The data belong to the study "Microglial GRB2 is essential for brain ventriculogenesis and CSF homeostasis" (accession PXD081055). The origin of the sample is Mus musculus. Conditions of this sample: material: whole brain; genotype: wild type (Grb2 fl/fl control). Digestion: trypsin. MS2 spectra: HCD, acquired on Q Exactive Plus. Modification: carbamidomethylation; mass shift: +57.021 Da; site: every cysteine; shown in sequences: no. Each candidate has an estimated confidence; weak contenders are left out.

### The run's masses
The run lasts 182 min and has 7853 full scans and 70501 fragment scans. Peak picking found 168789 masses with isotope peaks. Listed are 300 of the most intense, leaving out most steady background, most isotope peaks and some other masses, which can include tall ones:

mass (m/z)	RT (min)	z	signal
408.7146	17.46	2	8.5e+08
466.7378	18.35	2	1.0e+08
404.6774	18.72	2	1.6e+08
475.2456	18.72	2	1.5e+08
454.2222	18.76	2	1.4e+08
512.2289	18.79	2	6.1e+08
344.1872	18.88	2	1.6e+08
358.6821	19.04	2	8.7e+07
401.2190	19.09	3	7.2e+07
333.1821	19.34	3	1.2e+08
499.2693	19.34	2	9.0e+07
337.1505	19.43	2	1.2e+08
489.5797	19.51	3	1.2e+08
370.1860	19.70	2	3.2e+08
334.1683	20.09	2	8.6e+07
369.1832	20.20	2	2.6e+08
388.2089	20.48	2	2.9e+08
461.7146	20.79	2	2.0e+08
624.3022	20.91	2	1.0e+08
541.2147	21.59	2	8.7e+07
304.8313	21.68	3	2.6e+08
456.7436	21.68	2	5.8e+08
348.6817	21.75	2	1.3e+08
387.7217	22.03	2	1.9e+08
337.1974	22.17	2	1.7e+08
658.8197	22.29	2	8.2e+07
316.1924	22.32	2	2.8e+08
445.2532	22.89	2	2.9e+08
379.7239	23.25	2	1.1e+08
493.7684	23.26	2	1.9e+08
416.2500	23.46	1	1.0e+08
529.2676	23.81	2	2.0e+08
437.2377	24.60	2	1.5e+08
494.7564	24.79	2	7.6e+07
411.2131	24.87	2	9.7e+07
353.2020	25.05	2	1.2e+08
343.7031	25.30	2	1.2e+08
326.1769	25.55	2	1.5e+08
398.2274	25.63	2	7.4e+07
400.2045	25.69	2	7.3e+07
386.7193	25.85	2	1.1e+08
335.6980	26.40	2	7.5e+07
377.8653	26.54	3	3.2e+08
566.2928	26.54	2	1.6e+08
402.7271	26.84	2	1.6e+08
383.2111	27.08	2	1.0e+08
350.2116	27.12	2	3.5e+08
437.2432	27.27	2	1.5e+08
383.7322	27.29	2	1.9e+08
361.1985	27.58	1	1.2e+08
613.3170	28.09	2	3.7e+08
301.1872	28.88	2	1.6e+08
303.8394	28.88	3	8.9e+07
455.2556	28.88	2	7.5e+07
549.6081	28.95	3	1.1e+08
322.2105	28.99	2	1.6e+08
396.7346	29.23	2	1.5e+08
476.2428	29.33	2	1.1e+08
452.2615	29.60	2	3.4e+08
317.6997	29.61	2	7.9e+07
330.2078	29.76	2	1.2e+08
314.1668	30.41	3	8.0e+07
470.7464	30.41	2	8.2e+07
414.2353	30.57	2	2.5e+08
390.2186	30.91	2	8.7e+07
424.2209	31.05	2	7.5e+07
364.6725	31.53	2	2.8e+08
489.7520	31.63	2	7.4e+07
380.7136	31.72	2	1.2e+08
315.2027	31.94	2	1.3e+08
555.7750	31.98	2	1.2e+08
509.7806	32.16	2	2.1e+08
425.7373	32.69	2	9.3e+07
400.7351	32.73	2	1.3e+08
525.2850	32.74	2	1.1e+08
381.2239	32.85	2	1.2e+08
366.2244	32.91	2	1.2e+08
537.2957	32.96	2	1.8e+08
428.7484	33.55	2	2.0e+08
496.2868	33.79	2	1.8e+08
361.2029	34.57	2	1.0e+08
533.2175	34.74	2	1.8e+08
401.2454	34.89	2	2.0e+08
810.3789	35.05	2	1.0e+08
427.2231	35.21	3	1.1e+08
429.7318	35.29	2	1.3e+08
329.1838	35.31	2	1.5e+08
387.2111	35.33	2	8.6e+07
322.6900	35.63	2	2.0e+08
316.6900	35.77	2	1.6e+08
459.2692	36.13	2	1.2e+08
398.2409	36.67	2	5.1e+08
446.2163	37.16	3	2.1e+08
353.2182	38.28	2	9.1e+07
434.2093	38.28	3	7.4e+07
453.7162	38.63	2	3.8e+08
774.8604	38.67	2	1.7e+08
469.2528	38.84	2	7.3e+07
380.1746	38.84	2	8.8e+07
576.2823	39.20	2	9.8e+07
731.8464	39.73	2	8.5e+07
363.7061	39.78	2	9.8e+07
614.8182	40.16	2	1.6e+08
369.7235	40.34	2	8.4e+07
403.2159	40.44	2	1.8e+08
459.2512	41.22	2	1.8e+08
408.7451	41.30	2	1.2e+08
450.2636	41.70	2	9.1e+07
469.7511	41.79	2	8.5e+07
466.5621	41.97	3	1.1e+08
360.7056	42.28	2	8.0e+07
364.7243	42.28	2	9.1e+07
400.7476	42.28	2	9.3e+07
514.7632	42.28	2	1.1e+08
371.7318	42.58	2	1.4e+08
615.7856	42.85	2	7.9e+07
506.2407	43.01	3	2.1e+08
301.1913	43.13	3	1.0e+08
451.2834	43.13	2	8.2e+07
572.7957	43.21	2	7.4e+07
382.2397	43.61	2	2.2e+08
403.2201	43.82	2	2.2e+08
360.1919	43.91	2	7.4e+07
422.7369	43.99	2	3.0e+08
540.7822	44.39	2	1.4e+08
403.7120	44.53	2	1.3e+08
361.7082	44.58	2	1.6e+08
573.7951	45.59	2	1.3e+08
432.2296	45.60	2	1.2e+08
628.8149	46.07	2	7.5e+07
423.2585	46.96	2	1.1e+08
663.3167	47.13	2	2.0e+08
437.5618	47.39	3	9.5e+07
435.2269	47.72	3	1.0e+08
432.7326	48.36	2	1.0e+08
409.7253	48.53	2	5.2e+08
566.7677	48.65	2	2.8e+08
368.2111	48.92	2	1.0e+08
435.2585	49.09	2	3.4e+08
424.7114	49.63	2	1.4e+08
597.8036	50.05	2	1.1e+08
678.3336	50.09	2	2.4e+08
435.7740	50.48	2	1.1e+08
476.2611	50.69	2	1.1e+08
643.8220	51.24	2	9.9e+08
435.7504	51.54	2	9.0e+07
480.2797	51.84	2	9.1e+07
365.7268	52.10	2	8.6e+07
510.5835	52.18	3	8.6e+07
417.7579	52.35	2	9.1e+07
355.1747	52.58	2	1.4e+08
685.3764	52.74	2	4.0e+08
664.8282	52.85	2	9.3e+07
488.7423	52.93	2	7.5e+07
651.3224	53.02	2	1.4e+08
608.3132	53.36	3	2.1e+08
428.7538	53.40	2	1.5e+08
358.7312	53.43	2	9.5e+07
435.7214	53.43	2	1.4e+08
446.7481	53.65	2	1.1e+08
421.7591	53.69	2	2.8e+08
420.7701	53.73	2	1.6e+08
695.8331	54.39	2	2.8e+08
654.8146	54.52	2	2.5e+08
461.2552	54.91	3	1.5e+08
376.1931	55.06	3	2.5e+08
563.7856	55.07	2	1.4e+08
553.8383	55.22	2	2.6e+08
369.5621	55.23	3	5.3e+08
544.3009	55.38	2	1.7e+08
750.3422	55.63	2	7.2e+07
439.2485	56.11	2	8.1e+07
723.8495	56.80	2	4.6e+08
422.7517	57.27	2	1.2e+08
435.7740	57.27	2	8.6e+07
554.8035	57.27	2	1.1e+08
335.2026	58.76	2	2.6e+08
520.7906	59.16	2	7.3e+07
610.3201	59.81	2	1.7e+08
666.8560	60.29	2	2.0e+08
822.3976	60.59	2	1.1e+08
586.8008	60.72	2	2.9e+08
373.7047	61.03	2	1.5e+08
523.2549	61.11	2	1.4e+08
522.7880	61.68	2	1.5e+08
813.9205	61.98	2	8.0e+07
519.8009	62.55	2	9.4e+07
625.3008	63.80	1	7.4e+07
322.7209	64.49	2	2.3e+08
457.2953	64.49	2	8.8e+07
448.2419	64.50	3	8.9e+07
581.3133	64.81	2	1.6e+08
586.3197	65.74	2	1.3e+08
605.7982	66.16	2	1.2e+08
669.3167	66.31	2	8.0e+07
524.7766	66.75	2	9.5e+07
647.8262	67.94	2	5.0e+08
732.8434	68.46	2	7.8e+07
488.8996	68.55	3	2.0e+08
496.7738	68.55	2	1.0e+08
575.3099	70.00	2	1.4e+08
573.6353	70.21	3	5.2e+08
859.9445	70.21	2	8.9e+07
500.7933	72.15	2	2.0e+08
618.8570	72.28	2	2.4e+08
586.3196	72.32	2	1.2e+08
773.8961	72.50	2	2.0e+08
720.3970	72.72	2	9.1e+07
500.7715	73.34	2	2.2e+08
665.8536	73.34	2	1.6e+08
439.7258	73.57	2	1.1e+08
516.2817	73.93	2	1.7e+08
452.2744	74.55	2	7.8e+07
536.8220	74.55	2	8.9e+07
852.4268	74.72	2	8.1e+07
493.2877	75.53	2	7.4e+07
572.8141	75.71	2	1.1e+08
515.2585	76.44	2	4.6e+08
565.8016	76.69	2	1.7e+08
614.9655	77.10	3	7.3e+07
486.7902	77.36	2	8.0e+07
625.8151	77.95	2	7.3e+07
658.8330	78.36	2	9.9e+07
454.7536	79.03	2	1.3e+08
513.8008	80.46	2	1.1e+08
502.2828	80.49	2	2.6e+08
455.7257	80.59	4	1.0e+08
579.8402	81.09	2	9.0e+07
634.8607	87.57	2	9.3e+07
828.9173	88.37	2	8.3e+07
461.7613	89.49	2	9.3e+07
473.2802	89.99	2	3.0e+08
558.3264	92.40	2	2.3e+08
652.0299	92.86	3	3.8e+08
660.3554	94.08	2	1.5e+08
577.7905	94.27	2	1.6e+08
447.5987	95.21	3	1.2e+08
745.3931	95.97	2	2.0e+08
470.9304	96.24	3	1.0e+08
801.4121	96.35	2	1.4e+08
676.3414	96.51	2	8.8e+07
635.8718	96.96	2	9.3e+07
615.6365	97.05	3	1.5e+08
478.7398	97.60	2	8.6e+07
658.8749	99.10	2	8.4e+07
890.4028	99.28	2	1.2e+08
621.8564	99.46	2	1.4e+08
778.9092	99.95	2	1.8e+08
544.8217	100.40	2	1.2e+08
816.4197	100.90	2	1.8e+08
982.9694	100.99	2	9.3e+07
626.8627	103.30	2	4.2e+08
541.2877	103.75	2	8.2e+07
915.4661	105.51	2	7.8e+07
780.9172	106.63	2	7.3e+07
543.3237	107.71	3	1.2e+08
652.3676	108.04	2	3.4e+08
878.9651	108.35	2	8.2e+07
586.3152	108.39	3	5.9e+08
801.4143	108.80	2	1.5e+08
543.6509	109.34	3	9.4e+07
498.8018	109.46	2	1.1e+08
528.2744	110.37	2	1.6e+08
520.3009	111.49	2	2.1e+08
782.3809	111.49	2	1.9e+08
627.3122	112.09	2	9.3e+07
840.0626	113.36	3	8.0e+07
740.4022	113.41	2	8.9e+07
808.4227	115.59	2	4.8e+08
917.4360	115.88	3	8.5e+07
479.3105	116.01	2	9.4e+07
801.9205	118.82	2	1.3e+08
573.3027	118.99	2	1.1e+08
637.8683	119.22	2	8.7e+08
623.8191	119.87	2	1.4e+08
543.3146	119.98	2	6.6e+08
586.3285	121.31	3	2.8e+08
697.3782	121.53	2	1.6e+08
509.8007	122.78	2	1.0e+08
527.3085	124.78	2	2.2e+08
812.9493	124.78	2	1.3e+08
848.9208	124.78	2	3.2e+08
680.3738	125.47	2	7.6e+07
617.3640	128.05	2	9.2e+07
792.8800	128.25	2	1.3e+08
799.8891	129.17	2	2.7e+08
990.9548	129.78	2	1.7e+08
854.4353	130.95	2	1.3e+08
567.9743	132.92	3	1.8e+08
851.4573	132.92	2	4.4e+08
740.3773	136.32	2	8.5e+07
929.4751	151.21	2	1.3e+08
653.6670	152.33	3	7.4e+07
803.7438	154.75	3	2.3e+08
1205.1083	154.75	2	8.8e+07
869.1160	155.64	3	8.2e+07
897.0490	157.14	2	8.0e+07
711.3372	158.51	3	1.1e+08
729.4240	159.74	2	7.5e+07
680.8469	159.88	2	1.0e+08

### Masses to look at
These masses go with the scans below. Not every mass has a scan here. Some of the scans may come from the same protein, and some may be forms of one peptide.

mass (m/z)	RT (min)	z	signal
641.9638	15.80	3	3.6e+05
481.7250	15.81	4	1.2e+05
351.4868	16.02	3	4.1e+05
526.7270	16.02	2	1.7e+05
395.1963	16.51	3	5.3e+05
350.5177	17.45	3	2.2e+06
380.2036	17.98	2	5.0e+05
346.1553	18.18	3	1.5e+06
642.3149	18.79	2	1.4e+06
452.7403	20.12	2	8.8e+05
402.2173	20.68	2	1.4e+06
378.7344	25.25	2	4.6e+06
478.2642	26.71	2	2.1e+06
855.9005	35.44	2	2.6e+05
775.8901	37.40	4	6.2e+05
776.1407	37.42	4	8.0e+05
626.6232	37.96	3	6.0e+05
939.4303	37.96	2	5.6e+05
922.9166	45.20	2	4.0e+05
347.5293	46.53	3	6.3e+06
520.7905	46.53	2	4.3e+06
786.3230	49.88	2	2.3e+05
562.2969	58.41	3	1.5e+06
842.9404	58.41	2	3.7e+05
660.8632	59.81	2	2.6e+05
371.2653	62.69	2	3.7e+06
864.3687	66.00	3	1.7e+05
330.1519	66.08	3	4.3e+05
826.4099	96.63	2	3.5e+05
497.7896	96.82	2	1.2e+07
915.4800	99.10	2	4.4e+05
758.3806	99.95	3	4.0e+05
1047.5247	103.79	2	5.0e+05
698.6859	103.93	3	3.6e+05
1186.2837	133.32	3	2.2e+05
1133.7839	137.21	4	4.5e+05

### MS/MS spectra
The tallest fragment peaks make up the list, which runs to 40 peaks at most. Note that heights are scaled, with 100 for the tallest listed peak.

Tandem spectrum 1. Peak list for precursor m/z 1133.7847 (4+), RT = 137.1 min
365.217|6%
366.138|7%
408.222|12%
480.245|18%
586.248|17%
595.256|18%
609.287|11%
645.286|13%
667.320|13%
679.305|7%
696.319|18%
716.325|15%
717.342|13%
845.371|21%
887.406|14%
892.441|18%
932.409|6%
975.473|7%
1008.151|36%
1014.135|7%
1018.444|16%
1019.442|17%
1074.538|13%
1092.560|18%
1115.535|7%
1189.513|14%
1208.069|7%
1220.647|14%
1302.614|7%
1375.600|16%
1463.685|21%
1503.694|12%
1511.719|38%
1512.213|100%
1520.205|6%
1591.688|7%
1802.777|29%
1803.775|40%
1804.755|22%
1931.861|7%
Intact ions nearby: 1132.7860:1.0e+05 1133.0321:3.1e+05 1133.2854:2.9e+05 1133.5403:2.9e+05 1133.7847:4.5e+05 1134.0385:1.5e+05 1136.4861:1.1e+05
Explained peaks: no assignments
Candidate: unidentified

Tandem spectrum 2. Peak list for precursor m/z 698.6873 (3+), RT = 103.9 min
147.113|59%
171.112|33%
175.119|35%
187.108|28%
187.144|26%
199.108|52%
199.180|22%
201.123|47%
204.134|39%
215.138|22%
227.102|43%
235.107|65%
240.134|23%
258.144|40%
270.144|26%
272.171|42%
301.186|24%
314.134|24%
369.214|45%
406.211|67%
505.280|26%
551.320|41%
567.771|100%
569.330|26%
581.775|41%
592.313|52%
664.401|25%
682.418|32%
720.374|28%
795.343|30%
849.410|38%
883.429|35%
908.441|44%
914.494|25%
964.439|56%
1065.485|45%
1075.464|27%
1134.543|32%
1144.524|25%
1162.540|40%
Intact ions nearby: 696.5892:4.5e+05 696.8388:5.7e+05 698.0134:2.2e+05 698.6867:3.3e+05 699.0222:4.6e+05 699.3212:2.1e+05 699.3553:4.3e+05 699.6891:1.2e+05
Explained peaks:
- 406.211: y3
- 147.113: y1
- 964.439: y8
- 199.108: int(PT)
- 592.313: y5
- 201.123: int(SL)
- 369.214: int(PTAV)
- 1065.485: y9
- 581.775: y10++
- 551.320: b6-H2O
- 258.144: y2-NH3
- 1162.540: y10
- 849.410: y7
- 883.429: y16-NH3++
- 171.112: int(AV)
- 682.418: b7
- 187.108: int(VS)
- 720.374: y6
- 569.330: b6
- 270.144: int(PTA)
- 505.280: y4
- 1144.524: y10-H2O
- 664.401: b7-H2O
- 914.494: b9-H2O
- 314.134: int(PTD)
Candidate: LPTAVSLYSPTDEQSVMQK
Assignment confidence: 0.98
Close rivals: none close
Protein: Protein piccolo (Pclo, Q9QYX7)

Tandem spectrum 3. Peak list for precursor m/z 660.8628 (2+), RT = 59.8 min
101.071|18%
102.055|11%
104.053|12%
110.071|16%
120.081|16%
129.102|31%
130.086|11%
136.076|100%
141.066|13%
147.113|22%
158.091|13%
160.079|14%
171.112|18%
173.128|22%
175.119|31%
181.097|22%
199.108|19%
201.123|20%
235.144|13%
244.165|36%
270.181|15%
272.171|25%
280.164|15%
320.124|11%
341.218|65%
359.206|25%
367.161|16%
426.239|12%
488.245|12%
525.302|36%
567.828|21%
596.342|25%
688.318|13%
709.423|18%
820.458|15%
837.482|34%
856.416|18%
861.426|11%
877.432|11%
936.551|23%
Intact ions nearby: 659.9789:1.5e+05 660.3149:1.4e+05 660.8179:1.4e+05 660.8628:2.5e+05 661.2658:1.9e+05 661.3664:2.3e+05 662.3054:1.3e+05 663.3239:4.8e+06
Explained peaks:
- 341.218: y3
- 525.302: y5
- 244.165: y2
- 837.482: y8
- 129.102: y1-H2O
- 596.342: y6
- 936.551: y9
- 147.113: y1
- 567.828: y11++
- 709.423: y7
- 101.071: Q immonium
- 367.161: b4-H2O
- 820.458: y8-NH3
- 130.086: y1-NH3
Candidate: ADPTVQLAPSPPK
Assignment confidence: 0.99
Close rivals: none close
Protein: Protein piccolo (Pclo, Q9QYX7)

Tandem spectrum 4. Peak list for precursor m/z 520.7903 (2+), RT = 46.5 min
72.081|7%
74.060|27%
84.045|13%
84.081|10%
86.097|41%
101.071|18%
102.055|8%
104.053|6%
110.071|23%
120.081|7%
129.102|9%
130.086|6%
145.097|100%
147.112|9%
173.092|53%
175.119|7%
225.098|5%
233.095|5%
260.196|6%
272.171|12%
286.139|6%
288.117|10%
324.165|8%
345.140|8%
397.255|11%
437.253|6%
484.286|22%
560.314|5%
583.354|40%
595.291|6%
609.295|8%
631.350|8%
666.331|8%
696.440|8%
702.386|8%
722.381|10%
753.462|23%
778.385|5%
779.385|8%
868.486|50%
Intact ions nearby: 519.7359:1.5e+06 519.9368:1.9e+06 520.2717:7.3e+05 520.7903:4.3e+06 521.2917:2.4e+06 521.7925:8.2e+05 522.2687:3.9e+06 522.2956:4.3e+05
Explained peaks:
- 145.097: a2
- 173.092: b2
- 868.486: y8
- 86.097: L/I immonium
- 583.354: y5
- 74.060: a1
- 110.071: H immonium
- 753.462: y7
- 484.286: y4
- 397.255: y3
- 288.117: b3
- 84.081: K-NH3 immonium
- 147.112: y1
- 129.102: y1-H2O
- 324.165: int(VSH)
- 345.140: b4
- 696.440: y6
- 72.081: V immonium
- 260.196: y2
- 130.086: y1-NH3
- 437.253: int(IVSH)
- 286.139: int(DGI)
- 225.098: int(SH)
Candidate: TADGIVSHLK
Assignment confidence: 0.99
Close rivals: none close
Protein: Protein disulfide-isomerase A3 (Pdia3, P27773)

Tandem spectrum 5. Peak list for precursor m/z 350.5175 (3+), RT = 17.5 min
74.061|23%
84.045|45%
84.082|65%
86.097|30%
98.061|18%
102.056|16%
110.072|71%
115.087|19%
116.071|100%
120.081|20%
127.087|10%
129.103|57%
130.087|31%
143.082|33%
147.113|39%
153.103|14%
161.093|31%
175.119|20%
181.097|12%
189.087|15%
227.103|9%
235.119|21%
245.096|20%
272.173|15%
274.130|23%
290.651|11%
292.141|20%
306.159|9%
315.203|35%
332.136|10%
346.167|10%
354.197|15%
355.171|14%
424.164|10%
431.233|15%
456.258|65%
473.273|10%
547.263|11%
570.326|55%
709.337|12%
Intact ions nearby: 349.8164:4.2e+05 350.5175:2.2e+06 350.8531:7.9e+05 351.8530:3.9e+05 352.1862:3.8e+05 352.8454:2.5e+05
Explained peaks:
- 110.072: H immonium
- 84.082: K-NH3 immonium
- 129.103: y1-H2O
- 570.326: y6
- 147.113: y1
- 315.203: y3
- 161.093: a2
- 130.087: y1-NH3
- 74.061: y1++
- 292.141: int(GPH)
- 354.197: y7++
- 189.087: b2
- 431.233: y9++
- 473.273: y5
Candidate: STGPHPSAPAK
Assignment confidence: 0.99
Close rivals: none close
Protein: Protein piccolo (Pclo, Q9QYX7)

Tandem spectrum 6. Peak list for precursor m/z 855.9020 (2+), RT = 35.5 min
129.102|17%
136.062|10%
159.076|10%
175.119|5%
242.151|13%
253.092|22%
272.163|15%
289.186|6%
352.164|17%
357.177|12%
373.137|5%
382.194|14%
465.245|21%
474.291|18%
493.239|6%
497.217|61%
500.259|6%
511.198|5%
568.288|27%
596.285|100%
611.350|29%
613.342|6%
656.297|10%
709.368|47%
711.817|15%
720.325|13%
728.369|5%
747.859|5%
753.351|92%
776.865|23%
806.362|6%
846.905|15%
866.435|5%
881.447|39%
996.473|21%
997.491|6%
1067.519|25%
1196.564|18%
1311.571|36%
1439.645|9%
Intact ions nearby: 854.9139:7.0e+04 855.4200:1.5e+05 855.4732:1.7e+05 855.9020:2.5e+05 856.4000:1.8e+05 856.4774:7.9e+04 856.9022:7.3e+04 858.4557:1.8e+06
Explained peaks:
- 753.351: y7
- 881.447: y8
- 1311.571: y12
- 1067.519: y10
- 776.865: y14++
- 996.473: y9
- 1196.564: y11
- 711.817: y13-NH3++
- 272.163: b3
- 846.905: parent-H2O++
- 720.325: y13++
- 242.151: int(LQ)
- 357.177: int(LQD)
- 656.297: y6
- 159.076: b2
- 1439.645: y13
- 493.239: y5
- 373.137: int(QDE)
- 175.119: y1
Candidate: SALQDEADKPYSSGSR
Assignment confidence: 0.99
Close rivals: none close
Protein: Protein piccolo (Pclo, Q9QYX7)

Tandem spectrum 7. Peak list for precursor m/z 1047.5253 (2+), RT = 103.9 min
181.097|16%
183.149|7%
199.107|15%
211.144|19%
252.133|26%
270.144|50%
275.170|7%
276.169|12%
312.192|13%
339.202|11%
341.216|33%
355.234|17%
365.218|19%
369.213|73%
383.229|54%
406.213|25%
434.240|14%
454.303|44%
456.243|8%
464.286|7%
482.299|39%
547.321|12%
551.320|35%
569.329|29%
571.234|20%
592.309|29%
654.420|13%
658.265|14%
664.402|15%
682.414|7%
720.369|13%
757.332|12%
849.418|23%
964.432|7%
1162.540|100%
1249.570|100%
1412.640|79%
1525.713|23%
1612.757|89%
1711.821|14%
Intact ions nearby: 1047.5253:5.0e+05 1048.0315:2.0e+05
Same neutral mass as scan 2, at another charge and at about the same time. The peaks in common include scan 2's b6, b7, y3, y5, y6, y7, y8 and y10.
Explained peaks:
- 1249.570: y11
- 1162.540: y10
- 1612.757: y14
- 1412.640: y12
- 369.213: int(PTAV)
- 383.229: b4
- 270.144: int(PTA)
- 454.303: a5
- 482.299: b5
- 551.320: b6-H2O
- 569.329: b6
- 592.309: y5
- 252.133: int(PTA-H2O)
- 406.213: y3
- 849.418: y7
- 1525.713: y13
- 571.234: int(PTDEQ)
- 211.144: b2
- 365.218: b4-H2O
- 355.234: a4
- 181.097: int(PT-H2O)
- 664.402: b7-H2O
- 199.107: int(PT)
- 658.265: int(PTDEQS)
- 1711.821: y15
- 654.420: a7
- 312.192: b3
- 720.369: y6
- 456.243: int(PTAVS)
- 464.286: b5-H2O
- 275.170: y2
- 183.149: a2
- 682.414: b7
- 964.432: y8
Candidate: LPTAVSLYSPTDEQSVMQK
Assignment confidence: 0.99
Close rivals: none close
Protein: Protein piccolo (Pclo, Q9QYX7)

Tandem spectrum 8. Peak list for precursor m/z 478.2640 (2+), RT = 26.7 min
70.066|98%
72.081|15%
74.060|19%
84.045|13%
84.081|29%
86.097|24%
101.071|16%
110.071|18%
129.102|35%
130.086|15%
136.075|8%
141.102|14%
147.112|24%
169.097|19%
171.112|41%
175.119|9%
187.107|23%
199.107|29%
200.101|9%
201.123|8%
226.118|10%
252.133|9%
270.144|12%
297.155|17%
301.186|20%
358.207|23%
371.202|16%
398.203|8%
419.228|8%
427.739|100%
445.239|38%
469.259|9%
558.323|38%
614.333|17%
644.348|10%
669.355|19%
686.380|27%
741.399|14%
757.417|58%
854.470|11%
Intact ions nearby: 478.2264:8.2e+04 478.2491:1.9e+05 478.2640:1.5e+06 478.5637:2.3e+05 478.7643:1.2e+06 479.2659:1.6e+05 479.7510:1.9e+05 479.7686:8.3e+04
Explained peaks:
- 427.739: y9++
- 70.066: P immonium
- 757.417: y8
- 171.112: a2
- 445.239: y5
- 558.323: y6
- 129.102: y1-H2O
- 199.107: b2
- 84.081: K-NH3 immonium
- 686.380: y7
- 86.097: L/I immonium
- 147.112: y1
- 187.107: y2-NH3
- 358.207: y4
- 301.186: y3
- 74.060: a1
- 169.097: int(PA)
- 669.355: y7-NH3
- 297.155: int(PAQ)
- 101.071: Q immonium
- 130.086: y1-NH3
- 141.102: int(PA-CO)
- 84.045: Q-NH3 immonium
- 270.144: b3
- 854.470: y9
- 469.259: parent-H2O++
- 252.133: b3-H2O
- 200.101: int(AQ)
- 419.228: y9-NH3++
- 201.123: int(LS)
- 398.203: b4
Candidate: TPAQLSGPGK
Assignment confidence: 0.99
Close rivals: none close
Protein: Protein piccolo (Pclo, Q9QYX7)

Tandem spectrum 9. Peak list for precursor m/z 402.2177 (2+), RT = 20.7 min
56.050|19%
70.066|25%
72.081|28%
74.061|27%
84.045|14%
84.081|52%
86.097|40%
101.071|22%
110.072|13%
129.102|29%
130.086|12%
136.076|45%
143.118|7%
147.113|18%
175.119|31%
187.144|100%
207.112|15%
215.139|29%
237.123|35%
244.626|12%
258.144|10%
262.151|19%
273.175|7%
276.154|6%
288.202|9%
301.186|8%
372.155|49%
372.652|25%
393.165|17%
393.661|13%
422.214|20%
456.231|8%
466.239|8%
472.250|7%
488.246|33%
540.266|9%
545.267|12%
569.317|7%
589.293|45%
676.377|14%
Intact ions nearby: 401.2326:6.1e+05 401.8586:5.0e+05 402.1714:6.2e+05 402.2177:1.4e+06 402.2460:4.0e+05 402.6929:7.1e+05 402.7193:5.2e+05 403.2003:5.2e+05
Explained peaks:
- 187.144: a2
- 589.293: y5
- 86.097: L/I immonium
- 488.246: y4
- 175.119: y1
- 215.139: b2
- 74.061: a1
- 70.066: P immonium
- 262.151: y2
- 84.045: E-H2O immonium
- 244.626: y4++
Candidate: TITPESR
Assignment confidence: 0.98
Close rivals: none close
Protein: Protein piccolo (Pclo, Q9QYX7)

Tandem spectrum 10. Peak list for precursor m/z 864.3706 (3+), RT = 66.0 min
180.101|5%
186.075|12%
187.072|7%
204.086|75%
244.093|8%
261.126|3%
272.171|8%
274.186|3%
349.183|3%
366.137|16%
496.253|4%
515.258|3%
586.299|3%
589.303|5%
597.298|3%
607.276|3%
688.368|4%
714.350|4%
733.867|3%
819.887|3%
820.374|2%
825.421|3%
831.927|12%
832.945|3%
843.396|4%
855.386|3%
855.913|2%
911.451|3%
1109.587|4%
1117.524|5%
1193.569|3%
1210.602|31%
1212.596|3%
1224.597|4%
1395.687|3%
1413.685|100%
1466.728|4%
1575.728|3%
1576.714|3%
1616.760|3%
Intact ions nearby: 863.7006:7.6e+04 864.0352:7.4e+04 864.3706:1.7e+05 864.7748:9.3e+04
Explained peaks: no assignments
Candidate: no reliable match

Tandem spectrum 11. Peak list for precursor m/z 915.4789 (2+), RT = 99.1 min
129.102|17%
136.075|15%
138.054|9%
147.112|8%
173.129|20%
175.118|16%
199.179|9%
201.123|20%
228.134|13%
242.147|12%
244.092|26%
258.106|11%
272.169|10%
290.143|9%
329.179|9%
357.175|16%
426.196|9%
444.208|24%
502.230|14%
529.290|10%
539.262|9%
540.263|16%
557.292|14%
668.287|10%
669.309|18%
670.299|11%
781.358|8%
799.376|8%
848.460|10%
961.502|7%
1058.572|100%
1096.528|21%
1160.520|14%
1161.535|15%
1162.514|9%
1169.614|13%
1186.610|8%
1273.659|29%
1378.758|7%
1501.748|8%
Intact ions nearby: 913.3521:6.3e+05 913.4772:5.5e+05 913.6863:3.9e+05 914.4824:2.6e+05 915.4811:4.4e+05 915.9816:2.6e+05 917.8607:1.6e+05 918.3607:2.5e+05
Explained peaks:
- 1058.572: y10
- 1273.659: y12
- 244.092: int(QD)
- 444.208: b4
- 201.123: b2
- 173.129: a2
- 129.102: y1-H2O
- 357.175: int(LQD)
- 540.263: b5-NH3
- 557.292: b5
- 1169.614: y11-NH3
- 242.147: int(LQ)
- 258.106: int(GAE)
- 426.196: b4-H2O
- 329.179: b3
- 1501.748: y14
- 147.112: y1
- 1186.610: y11
- 961.502: y9
Candidate: SLQDLSQPGAEETTLLK
Assignment confidence: 0.99
Close rivals: none close
Protein: MKIAA0297 protein (Tecpr2, Q6ZQE1)

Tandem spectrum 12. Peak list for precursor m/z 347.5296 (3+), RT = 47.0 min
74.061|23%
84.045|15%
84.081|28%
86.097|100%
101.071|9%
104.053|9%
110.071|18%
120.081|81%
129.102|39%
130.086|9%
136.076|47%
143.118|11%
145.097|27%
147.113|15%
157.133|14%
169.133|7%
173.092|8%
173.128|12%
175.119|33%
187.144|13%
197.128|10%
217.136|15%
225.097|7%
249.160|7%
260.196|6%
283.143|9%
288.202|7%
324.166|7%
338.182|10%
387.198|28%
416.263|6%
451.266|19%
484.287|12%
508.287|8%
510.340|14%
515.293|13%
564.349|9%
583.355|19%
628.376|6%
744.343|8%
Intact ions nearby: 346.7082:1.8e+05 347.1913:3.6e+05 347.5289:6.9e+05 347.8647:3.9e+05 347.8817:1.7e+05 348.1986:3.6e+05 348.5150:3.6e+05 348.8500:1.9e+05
Same neutral mass as scan 4, at another charge and at about the same time. Recurring here: that scan's b2, y1, y2, y4 and y5.
Explained peaks:
- 86.097: L/I immonium
- 129.102: y1-H2O
- 84.081: K-NH3 immonium
- 145.097: a2
- 74.061: y1++
- 583.355: y5
- 110.071: H immonium
- 147.113: y1
- 484.287: y4
- 338.182: int(SHL)
- 130.086: y1-NH3
- 173.092: b2
- 324.166: int(VSH)
- 260.196: y2
Candidate: TADGIVSHLK
Assignment confidence: 0.99
Close rivals: none close
Protein: Protein disulfide-isomerase A3 (Pdia3, P27773)

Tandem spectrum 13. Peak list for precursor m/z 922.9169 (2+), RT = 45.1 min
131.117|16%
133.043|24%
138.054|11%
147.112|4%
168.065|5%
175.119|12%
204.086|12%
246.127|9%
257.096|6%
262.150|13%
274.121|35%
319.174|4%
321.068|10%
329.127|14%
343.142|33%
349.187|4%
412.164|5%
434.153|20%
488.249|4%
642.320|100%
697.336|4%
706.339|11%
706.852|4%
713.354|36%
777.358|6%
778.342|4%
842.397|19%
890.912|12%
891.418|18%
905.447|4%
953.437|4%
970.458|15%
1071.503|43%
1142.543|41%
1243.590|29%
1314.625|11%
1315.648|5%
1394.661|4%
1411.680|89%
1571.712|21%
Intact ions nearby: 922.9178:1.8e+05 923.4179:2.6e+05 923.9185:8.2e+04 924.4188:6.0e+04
Explained peaks:
- 642.320: y6
- 1411.680: y14
- 1071.503: y10
- 1142.543: y11
- 713.354: y7
- 274.121: b2
- 1243.590: y12
- 133.043: C(cam) immonium
- 1571.712: y15
- 434.153: b3
- 842.397: y8
- 970.458: y9
- 329.127: int(CPA)
- 262.150: y2
- 175.119: y1
- 706.339: y14++
- 1314.625: y13
- 321.068: int(CC)
- 246.127: a2
- 777.358: y15-H2O++
- 1394.661: y14-NH3
- 953.437: y9-NH3
- 488.249: y4
- 697.336: y14-H2O++
Candidate: LCCPATATQEAPGPESR
Assignment confidence: 0.99
Close rivals: none close
Protein: Zinc finger protein 428 (Znf428, Q8C1M2)

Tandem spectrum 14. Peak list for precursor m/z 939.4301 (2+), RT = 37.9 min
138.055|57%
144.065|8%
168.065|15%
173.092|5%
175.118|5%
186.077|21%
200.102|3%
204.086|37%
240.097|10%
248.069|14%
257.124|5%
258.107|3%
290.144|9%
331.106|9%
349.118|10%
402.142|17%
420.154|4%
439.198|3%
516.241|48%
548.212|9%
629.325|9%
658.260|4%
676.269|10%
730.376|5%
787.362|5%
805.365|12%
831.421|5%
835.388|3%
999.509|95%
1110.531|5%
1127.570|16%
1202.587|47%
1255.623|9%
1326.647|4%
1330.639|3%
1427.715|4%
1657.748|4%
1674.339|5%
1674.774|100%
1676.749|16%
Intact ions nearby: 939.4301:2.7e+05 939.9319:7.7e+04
Explained peaks:
- 1674.774: Y0
- 999.509: y9
- 138.055: HexNAc fragment
- 516.241: y4
- 204.086: HexNAc
- 186.077: HexNAc-H2O
- 402.142: b4-H2O
- 1127.570: y10
- 168.065: HexNAc-2H2O
- 248.069: b2
- 676.269: b6
- 349.118: b3
- 548.212: b5
- 1255.623: y11
- 331.106: b3-H2O
- 290.144: y2
- 629.325: y5
- 144.065: HexNAc fragment
- 175.118: y1
- 257.124: int(QQ)
- 831.421: y7
- 1110.531: y10-NH3
- 173.092: int(TA)
- 730.376: y6
- 420.154: b4
- 658.260: b6-H2O
- 1326.647: y12
- 1427.715: y13
- 200.102: int(AQ)
Candidate: SCTAQQPATTLPEDR, carrying O-linked sugar of composition HexNAc1 (+203.079 Da) at an undetermined site
Assignment confidence: 0.90
Close rivals: none close
Protein: Protein piccolo (Pclo, Q9QYX7)

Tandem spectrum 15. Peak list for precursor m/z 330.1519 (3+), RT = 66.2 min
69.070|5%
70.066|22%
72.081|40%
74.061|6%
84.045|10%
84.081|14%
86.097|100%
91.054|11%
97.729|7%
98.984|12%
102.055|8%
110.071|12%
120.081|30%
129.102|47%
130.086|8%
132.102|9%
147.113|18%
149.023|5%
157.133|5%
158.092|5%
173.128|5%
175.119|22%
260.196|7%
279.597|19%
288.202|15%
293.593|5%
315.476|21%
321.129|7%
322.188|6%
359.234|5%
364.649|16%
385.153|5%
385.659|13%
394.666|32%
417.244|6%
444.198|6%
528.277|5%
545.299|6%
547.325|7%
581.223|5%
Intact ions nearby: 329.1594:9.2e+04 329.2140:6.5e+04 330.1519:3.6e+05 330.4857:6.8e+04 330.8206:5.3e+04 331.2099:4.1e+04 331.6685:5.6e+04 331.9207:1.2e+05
Explained peaks:
- 86.097: L/I immonium
- 72.081: V immonium
- 394.666: y6++
- 120.081: F immonium
- 175.119: y1
- 288.202: y2
- 385.659: y6-H2O++
- 321.129: y5++
- 74.061: a1
- 444.198: y7++
- 173.128: a2
- 359.234: y3
- 158.092: y1-NH3
Candidate: TVFDEAIR with a calcium ion in place of two protons (+37.947 Da) (unlocalised)
Assignment confidence: 0.90
Close rivals: none close
Protein: Ras-related C3 botulinum toxin substrate 1 (Rac1, P63001) (or a close relative)

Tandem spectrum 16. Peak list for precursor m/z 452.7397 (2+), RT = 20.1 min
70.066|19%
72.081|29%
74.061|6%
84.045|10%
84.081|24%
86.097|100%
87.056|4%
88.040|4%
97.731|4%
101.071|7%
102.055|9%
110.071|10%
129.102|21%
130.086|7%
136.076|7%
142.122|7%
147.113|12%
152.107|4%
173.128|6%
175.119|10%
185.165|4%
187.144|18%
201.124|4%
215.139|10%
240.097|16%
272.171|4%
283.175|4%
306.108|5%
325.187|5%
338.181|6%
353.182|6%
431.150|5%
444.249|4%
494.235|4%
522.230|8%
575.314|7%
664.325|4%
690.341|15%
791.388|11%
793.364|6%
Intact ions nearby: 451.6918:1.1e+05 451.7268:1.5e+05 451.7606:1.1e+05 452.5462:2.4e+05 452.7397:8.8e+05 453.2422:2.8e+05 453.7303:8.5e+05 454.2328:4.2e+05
Explained peaks:
- 86.097: L/I immonium
- 84.081: K-NH3 immonium
- 129.102: y1-H2O
- 187.144: a2
- 690.341: y6
- 147.113: y1
- 791.388: y7
- 215.139: b2
- 575.314: y5
- 130.086: y1-NH3
- 74.061: T immonium
- 431.150: int(DSNN)
- 88.040: D immonium
- 87.056: N immonium
Candidate: LTDSNNIK
Assignment confidence: 0.99
Close rivals: none close
Protein: Lysine--tRNA ligase (Kars1, Q99MN1)

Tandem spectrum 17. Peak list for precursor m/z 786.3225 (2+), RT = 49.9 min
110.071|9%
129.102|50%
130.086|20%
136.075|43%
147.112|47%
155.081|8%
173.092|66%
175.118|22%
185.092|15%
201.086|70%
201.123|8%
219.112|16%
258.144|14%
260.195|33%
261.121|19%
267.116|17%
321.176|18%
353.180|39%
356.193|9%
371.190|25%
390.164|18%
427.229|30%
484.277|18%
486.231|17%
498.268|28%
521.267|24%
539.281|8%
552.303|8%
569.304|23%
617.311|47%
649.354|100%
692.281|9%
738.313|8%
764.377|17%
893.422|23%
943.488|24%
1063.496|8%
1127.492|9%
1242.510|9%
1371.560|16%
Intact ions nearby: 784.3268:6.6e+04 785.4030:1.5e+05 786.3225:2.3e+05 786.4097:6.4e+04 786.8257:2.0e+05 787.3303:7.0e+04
Explained peaks:
- 649.354: y5
- 201.086: b2
- 173.092: a2
- 129.102: y1-H2O
- 147.112: y1
- 136.075: Y immonium
- 260.195: y2
- 893.422: y7
- 130.086: y1-NH3
- 261.121: int(PY)
- 390.164: int(PYE)
- 764.377: y6
- 1371.560: y11
- 1127.492: y9
- 1242.510: y10
- 1063.496: y9-CH4SO
- 552.303: y4
Candidate: AEEDSM(ox)EDPYELK
Assignment confidence: 0.99
Close rivals: none close
Protein: Protein piccolo (Pclo, Q9QYX7)

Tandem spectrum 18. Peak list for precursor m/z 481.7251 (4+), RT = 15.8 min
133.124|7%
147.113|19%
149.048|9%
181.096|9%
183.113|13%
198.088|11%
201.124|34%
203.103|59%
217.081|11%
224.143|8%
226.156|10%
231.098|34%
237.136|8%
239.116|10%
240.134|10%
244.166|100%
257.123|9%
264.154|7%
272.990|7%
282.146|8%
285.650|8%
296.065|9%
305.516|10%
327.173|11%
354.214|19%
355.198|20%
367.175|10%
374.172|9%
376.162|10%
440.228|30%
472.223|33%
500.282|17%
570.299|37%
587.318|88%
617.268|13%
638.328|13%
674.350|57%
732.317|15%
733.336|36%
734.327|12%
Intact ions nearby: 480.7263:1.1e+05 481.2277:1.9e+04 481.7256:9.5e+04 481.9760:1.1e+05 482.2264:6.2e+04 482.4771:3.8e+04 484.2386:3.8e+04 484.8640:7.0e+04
Explained peaks:
- 244.166: y2
- 587.318: y5
- 203.103: a2
- 674.350: y6
- 570.299: y5-NH3
- 231.098: b2
- 355.198: y3-NH3
- 354.214: y3-H2O
- 147.113: y1
- 500.282: y4
- 732.317: b6
- 217.081: int(DT)
- 226.156: y2-H2O
- 257.123: int(QQ)
- 285.650: y5-NH3++
Candidate: TEKEEDKSDTSSSQQPK
Assignment confidence: 0.99
Close rivals: none close
Protein: Protein piccolo (Pclo, Q9QYX7)

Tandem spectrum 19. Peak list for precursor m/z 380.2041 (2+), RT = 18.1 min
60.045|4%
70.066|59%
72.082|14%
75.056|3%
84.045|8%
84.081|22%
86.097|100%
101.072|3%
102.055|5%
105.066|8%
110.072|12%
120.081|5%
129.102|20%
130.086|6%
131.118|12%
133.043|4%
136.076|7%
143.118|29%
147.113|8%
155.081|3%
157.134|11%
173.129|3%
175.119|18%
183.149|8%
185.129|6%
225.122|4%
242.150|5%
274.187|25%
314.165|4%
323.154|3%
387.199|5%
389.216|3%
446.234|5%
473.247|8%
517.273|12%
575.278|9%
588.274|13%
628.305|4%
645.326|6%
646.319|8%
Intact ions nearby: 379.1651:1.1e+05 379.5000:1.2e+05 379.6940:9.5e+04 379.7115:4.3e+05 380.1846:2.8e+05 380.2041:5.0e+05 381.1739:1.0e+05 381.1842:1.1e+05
Explained peaks:
- 86.097: L/I immonium
- 175.119: y1
- 157.134: a2
- 575.278: y5
- 646.319: y6
- 84.045: E-H2O immonium
- 185.129: b2
- 102.055: E immonium
- 446.234: y4
- 628.305: y6-H2O
- 314.165: b3
Candidate: LAEAAER
Assignment confidence: 0.55
Close rivals: LAEAEAR (prob. 0.40)
Different peptides fit this precursor.
Protein: Small VCP/p97-interacting protein (Svip, Q3UZP4), if the peptide is right

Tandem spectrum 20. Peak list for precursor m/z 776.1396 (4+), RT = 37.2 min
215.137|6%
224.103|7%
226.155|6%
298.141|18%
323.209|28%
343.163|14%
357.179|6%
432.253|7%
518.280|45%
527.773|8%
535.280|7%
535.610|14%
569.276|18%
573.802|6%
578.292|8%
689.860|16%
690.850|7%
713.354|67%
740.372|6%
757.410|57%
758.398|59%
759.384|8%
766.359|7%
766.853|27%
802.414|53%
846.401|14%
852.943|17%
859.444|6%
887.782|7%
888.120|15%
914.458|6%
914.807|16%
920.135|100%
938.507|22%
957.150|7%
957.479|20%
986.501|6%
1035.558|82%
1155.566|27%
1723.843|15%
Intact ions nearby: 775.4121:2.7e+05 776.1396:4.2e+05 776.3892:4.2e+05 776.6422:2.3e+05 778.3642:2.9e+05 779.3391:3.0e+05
Explained peaks:
- 920.135: y26+++
- 1035.558: y9
- 713.354: y6
- 802.414: y14++
- 518.280: y9++
- 323.209: int(PPK)
- 938.507: y8
- 852.943: y15++
- 689.860: y12++
- 888.120: y25+++ isotope
- 343.163: b4
- 535.610: y14+++ isotope
- 224.103: b3-H2O
- 887.782: y25+++
- 535.280: y14+++
- 226.155: int(PK)
- 573.802: y10-NH3++
- 357.179: y6++
- 740.372: b16-H2O++
Candidate: GSPTPSGTRPTTGQATPQSQQPPKPPEQSR isolated at M+1
Assignment confidence: 0.85
Close rivals: none of these (prob. 0.15)
Protein: Protein piccolo (Pclo, Q9QYX7)

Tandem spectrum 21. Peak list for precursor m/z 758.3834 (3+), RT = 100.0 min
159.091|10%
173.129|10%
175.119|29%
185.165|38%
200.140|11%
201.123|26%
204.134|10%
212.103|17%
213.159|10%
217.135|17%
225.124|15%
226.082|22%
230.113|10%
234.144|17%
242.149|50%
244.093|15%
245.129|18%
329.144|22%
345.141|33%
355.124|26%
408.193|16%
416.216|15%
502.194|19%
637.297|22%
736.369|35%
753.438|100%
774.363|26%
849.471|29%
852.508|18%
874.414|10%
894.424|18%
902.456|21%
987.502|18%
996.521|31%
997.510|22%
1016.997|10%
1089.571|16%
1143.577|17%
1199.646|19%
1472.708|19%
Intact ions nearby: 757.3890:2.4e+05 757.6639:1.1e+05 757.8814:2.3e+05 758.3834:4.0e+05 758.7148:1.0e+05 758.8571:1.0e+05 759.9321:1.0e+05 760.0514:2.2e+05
Explained peaks:
- 753.438: y7
- 242.149: b2
- 345.141: int(DTQ)
- 329.144: int(QEA)
- 1199.646: y11
- 852.508: y8
- 894.424: y16++
- 225.124: b2-NH3
- 204.134: y2
Candidate: IQMLDDTQEAFEVPQRAPGK
Assignment confidence: 0.90
Close rivals: none close
Protein: FERM, ARHGEF and pleckstrin domain-containing protein 1 (Farp1, F8VPU2)
Likely co-fragmented peptide: ENEFFIVTQTCK (2+, m/z 758.36): b2 244.093, y3 408.193, y5 637.297, y6 736.369, y8 996.521, y9 1143.577

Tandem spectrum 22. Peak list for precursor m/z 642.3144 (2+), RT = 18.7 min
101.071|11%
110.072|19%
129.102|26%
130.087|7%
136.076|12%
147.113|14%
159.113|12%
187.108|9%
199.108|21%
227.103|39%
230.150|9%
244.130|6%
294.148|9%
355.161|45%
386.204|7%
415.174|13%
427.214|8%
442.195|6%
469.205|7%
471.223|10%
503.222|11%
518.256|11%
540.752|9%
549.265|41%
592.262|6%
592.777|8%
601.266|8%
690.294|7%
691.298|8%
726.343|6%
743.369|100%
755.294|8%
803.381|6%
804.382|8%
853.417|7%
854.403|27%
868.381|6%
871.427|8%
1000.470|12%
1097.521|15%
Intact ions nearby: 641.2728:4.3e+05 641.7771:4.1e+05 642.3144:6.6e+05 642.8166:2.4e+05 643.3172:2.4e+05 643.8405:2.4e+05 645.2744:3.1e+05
Explained peaks:
- 743.369: y6
- 355.161: int(PEQ)
- 549.265: y9++
- 227.103: int(PE)
- 854.403: y7-NH3
- 129.102: y1-H2O
- 199.108: int(PE-CO)
- 1097.521: y9
- 147.113: y1
- 1000.470: y8
- 159.113: a2
- 518.256: y4
- 101.071: Q immonium
- 187.108: b2
- 540.752: y9-NH3++
- 427.214: y7-H2O++
- 871.427: y7
- 592.777: y10++
- 130.087: y1-NH3
- 386.204: y3-NH3
- 853.417: y7-H2O
- 469.205: int(QPQD)
- 726.343: y6-NH3
- 442.195: int(SPEQ)
Candidate: VSPEQPQDQQK
Assignment confidence: 0.99
Close rivals: none close
Protein: Protein piccolo (Pclo, Q9QYX7)

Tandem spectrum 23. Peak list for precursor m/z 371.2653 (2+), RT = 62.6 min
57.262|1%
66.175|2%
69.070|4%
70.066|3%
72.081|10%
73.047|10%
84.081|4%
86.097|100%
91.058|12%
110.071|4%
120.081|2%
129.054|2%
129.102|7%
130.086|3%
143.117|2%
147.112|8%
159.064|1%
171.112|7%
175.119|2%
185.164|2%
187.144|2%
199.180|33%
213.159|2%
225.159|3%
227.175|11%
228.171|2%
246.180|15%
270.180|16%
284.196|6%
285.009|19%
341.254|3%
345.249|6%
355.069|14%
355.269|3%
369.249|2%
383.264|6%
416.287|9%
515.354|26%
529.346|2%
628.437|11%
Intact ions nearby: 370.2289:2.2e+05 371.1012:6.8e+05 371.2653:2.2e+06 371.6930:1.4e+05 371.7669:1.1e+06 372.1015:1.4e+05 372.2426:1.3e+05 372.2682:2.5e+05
Explained peaks:
- 86.097: L/I immonium
- 199.180: a2
- 515.354: y5
- 270.180: int(VAV)
- 246.180: y2
- 227.175: b2
- 628.437: y6
- 72.081: V immonium
- 416.287: y4
- 147.112: y1
- 171.112: int(VA)
- 129.102: y1-H2O
- 284.196: int(LVA)
- 383.264: int(LVAV)
- 345.249: y3
- 84.081: K-NH3 immonium
- 130.086: y1-NH3
- 369.249: int(VAVV)
- 228.171: y2-H2O
- 213.159: int(LV)
- 185.164: int(LV-CO)
- 143.117: int(VA-CO)
Candidate: ILVAVVK
Assignment confidence: 0.99
Close rivals: none close
Protein: 26S proteasome non-ATPase regulatory subunit 12 (Psmd12, Q9D8W5) (or a close relative)

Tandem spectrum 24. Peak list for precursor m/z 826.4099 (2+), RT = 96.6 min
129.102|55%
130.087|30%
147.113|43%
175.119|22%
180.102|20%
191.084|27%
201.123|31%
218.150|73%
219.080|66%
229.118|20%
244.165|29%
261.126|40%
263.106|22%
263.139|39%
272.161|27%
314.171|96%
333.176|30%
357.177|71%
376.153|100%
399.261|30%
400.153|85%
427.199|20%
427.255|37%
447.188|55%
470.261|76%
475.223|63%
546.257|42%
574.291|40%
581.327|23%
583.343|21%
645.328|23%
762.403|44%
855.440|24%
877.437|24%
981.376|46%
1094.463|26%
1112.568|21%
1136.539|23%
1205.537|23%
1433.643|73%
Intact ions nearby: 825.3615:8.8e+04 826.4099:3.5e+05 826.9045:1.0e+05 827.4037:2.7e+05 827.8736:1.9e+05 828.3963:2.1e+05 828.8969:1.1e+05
Explained peaks:
- 201.123: b2
- 244.165: a3
- 272.161: b3
- 877.437: y8
- 1136.539: y10
- 175.119: y1
Candidate: TVAMLMQSTVESAQR
Assignment confidence: 0.75
Close rivals: none of these (prob. 0.25)
Protein: C-1-tetrahydrofolate synthase, cytoplasmic (Mthfd1, Q922D8), if the peptide is right

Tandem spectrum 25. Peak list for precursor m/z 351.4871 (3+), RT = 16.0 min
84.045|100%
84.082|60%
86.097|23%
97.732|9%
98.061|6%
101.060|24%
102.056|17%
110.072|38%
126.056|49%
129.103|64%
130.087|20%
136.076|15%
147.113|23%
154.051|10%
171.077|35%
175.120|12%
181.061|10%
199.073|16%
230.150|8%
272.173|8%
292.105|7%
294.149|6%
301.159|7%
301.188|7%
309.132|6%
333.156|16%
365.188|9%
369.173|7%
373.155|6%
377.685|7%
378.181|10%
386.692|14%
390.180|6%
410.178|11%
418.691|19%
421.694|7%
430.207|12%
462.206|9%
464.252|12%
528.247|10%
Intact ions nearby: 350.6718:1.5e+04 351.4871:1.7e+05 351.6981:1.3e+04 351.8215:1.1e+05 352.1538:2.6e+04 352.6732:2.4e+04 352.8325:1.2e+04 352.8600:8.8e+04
Explained peaks:
- 84.045: E-H2O immonium
- 129.103: y1-H2O
- 84.082: K-NH3 immonium
- 110.072: H immonium
- 147.113: y1
- 130.087: y1-NH3
- 418.691: y7++
- 102.056: a1
- 199.073: b2-H2O
- 333.156: y5++
- 136.076: Y immonium
- 386.692: y7-CH4SO++
- 464.252: y4-CH4SO
- 430.207: y8-CH4SO++
- 410.178: y7-NH3++
- 528.247: y4
- 365.188: y3
- 462.206: y8++
- 230.150: y2-CH4SO
- 301.188: y3-CH4SO
- 301.159: y5-CH4SO++
- 309.132: int(GNH)
- 390.180: y6++
- 294.149: y2
Candidate: ESGNHYAM(ox)K
Assignment confidence: 0.99
Close rivals: none close
Protein: cAMP-dependent protein kinase catalytic subunit alpha (Prkaca, P05132)

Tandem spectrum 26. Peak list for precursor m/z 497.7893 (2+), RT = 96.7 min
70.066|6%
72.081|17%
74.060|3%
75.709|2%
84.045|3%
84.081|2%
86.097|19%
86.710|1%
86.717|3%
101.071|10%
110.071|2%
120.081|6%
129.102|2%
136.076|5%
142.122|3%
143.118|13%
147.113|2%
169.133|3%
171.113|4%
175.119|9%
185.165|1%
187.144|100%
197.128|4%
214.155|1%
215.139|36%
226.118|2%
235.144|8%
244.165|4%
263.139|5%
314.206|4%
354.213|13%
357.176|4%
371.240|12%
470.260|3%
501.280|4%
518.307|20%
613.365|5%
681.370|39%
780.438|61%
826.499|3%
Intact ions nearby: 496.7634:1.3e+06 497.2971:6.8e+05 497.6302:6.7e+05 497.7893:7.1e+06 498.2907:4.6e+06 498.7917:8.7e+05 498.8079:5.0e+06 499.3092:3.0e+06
Explained peaks:
- 187.144: a2
- 780.438: y6
- 681.370: y5
- 215.139: b2
- 518.307: y4
- 86.097: L/I immonium
- 72.081: V immonium
- 354.213: y3-NH3
- 371.240: y3
- 175.119: y1
- 235.144: int(VY-CO)
- 70.066: P immonium
- 120.081: F immonium
- 136.076: Y immonium
- 263.139: int(VY)
- 501.280: y4-NH3
- 314.206: b3
- 197.128: b2-H2O
- 74.060: a1
Candidate: TIVYFPVR
Assignment confidence: 0.99
Close rivals: none close
Protein: Glutathione S-transferase P 1 (Gstp1, P19157)

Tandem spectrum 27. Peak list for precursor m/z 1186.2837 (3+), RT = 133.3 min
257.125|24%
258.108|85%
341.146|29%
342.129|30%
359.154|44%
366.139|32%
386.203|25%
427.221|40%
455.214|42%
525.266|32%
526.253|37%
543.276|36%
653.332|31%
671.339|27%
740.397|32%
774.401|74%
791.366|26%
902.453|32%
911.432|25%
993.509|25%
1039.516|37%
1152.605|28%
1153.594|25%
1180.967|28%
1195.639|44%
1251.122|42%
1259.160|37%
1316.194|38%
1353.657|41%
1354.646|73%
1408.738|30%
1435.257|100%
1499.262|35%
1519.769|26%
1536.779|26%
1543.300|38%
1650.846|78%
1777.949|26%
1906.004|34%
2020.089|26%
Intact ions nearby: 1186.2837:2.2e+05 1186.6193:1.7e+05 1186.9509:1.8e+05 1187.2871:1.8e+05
Explained peaks:
- 1435.257: y23-NH3++
- 258.108: b2
- 774.401: y6
- 359.154: b3
- 455.214: b4-NH3
- 1543.300: y25++
- 1259.160: y20++
- 526.253: b5-NH3
- 1039.516: y8
- 543.276: b5
- 1499.262: y24-NH3++
- 1906.004: y15
- 525.266: b5-H2O
- 902.453: y7
- 653.332: b6-H2O
- 342.129: b3-NH3
- 1408.738: y11
- 341.146: b3-H2O
- 1152.605: y9
- 671.339: b6
- 1536.779: y12
- 1519.769: y12-NH3
- 1777.949: y14
- 386.203: y3-H2O
- 257.125: int(QQ)
Candidate: QETLAQQQLQLEQIQQLQQQLHQQLEEQK
Assignment confidence: 0.99
Close rivals: none close
Protein: Protein piccolo (Pclo, Q9QYX7)

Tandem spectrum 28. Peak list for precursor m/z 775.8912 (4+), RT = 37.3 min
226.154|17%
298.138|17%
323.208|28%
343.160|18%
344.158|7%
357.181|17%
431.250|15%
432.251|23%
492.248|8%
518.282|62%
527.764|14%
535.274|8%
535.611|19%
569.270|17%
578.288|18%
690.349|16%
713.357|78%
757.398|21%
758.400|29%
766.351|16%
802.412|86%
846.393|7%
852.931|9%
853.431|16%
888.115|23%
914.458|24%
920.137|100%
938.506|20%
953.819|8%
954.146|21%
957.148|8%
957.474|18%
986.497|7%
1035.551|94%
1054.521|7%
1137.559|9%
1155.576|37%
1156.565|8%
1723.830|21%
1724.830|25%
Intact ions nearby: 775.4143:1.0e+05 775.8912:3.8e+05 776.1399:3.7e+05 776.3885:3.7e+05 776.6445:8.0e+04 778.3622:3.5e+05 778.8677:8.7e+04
Explained peaks:
- 920.137: y26+++
- 1035.551: y9
- 802.412: y14++
- 713.357: y6
- 518.282: y9++
- 323.208: int(PPK)
- 954.146: y27+++ isotope
- 938.506: y8
- 343.160: b4
- 569.270: int(PQSQQ)
- 226.154: int(PK)
- 357.181: y6++
- 853.431: y15++ isotope
- 852.931: y15++
- 953.819: y27+++
- 535.274: y14+++
- 344.158: int(QSQ)
Candidate: GSPTPSGTRPTTGQATPQSQQPPKPPEQSR
Assignment confidence: 0.60
Close rivals: none of these (prob. 0.40)
Protein: Protein piccolo (Pclo, Q9QYX7), if the peptide is right

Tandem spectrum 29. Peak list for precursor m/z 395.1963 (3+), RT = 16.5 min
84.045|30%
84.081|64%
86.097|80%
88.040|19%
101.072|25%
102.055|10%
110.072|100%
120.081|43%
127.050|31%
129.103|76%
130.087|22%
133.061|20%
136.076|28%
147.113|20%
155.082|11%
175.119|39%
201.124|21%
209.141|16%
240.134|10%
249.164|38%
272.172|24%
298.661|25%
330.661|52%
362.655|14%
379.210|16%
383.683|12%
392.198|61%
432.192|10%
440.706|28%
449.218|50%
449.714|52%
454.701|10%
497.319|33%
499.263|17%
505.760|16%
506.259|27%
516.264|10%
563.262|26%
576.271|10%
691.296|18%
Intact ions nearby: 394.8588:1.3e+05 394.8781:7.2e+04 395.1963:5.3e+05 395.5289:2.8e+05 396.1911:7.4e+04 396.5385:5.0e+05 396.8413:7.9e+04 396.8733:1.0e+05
Explained peaks:
- 110.072: H immonium
- 86.097: L/I immonium
- 392.198: y6++
- 449.218: y7++
- 175.119: y1
- 84.045: E-H2O immonium
- 440.706: y7-NH3++
- 506.259: y8++ isotope
- 88.040: D immonium
- 505.760: y8++
- 383.683: y6-NH3++
- 102.055: E immonium
Candidate: GDINHERGER isolated at M+1
Assignment confidence: 0.75
Close rivals: none of these (prob. 0.25)

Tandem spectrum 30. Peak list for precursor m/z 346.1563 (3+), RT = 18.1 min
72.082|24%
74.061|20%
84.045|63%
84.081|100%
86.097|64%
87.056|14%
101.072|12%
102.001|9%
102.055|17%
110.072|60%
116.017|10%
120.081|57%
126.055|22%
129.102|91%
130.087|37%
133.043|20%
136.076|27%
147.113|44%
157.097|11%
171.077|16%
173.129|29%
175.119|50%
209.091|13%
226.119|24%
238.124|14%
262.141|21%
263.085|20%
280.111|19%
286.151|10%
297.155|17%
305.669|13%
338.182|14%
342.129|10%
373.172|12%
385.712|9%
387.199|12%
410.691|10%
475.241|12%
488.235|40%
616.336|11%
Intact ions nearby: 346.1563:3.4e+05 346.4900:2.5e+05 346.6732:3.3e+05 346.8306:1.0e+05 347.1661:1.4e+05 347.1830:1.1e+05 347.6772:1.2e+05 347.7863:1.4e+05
Explained peaks:
- 84.081: K-NH3 immonium
- 129.102: y1-H2O
- 84.045: E-H2O immonium
- 110.072: H immonium
- 147.113: y1
- 130.087: y1-NH3
- 136.076: Y immonium
- 74.061: y1++
- 102.055: a1
- 87.056: N immonium
- 410.691: y7++
Candidate: ESGNHYAMK
Assignment confidence: 0.90
Close rivals: none close
Protein: cAMP-dependent protein kinase catalytic subunit alpha (Prkaca, P05132)

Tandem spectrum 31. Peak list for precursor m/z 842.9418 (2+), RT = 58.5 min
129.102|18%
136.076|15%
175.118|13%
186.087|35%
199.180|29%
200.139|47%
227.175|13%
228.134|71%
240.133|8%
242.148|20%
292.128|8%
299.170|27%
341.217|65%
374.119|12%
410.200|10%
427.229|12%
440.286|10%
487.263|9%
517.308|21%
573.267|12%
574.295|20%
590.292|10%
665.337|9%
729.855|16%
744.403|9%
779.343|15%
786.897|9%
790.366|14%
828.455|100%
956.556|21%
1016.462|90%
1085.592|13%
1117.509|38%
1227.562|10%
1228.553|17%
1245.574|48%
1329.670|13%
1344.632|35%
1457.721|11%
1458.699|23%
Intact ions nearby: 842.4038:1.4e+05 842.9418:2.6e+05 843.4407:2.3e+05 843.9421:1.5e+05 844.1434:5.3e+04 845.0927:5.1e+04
Explained peaks:
- 828.455: y8
- 199.180: a2
- 1458.699: y13
- 517.308: y5
- 956.556: y9
- 729.855: y13++
- 227.175: b2
- 1329.670: y12
- 175.118: y1
- 1085.592: y10
- 374.119: int(EDE)
- 665.337: y12++
Candidate: IIEDEEKPVDLTAGR
Assignment confidence: 0.99
Close rivals: none close
Protein: Protein piccolo (Pclo, Q9QYX7)

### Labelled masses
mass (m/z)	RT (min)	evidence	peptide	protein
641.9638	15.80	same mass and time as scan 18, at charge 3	TEKEEDKSDTSSSQQPK	Pclo
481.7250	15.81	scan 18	TEKEEDKSDTSSSQQPK	Pclo
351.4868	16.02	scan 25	ESGNHYAM(ox)K	Prkaca
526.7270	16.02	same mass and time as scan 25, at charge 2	ESGNHYAM(ox)K	Prkaca
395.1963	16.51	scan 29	GDINHERGER isolated at M+1 (uncertain)	-
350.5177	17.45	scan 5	STGPHPSAPAK	Pclo
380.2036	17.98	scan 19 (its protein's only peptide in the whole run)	LAEAAER (uncertain)	Svip, if the peptide is right (rests on one peptide)
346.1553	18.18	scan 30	ESGNHYAMK	Prkaca
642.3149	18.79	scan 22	VSPEQPQDQQK	Pclo
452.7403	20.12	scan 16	LTDSNNIK	Kars1
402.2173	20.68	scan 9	TITPESR	Pclo
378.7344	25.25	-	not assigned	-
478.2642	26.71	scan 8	TPAQLSGPGK	Pclo
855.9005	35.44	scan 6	SALQDEADKPYSSGSR	Pclo
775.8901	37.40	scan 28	GSPTPSGTRPTTGQATPQSQQPPKPPEQSR (uncertain)	Pclo, if the peptide is right
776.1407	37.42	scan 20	GSPTPSGTRPTTGQATPQSQQPPKPPEQSR isolated at M+1	Pclo
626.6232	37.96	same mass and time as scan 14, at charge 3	SCTAQQPATTLPEDR and O-linked sugar of composition HexNAc1 (+203.079 Da), position not fixed by the fragments	Pclo
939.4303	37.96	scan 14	SCTAQQPATTLPEDR plus O-linked sugar of composition HexNAc1 (+203.079 Da), site not determined	Pclo
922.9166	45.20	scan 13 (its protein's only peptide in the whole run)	LCCPATATQEAPGPESR	Znf428 (rests on one peptide)
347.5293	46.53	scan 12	TADGIVSHLK	Pdia3
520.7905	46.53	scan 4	TADGIVSHLK	Pdia3
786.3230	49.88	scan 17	AEEDSM(ox)EDPYELK	Pclo
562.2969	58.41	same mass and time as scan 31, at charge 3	IIEDEEKPVDLTAGR	Pclo
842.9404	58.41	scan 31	IIEDEEKPVDLTAGR	Pclo
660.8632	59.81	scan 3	ADPTVQLAPSPPK	Pclo
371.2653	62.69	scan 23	ILVAVVK	Psmd12 (or a close relative)
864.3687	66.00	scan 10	not assigned	-
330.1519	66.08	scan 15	TVFDEAIR and a calcium ion in place of two protons (+37.947 Da), position not fixed by the fragments	Rac1 (or a close relative)
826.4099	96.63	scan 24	TVAMLMQSTVESAQR (uncertain)	Mthfd1, if the peptide is right
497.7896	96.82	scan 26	TIVYFPVR	Gstp1
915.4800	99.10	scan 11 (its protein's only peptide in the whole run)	SLQDLSQPGAEETTLLK	Tecpr2 (rests on one peptide)
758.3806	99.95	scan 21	IQMLDDTQEAFEVPQRAPGK	Farp1
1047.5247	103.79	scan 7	LPTAVSLYSPTDEQSVMQK	Pclo
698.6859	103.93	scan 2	LPTAVSLYSPTDEQSVMQK	Pclo
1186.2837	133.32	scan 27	QETLAQQQLQLEQIQQLQQQLHQQLEEQK	Pclo
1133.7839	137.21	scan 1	not assigned	-

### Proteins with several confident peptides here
- Scans 2, 3, 5, 6, 7, 8, 9, 14, 17, 18, 20, 22, 27 and 31: 13 peptides of Protein piccolo (Pclo, Q9QYX7). These scans cover residues 374-383, 812-841, 920-930, 1275-1291, 1377-1387, 1821-1839, 2184-2190, 2851-2865, 2881-2895, 3212-3240, 3536-3548, 4038-4050 and 4201-4216 of its 5068 residues. Scan 28 may belong here too.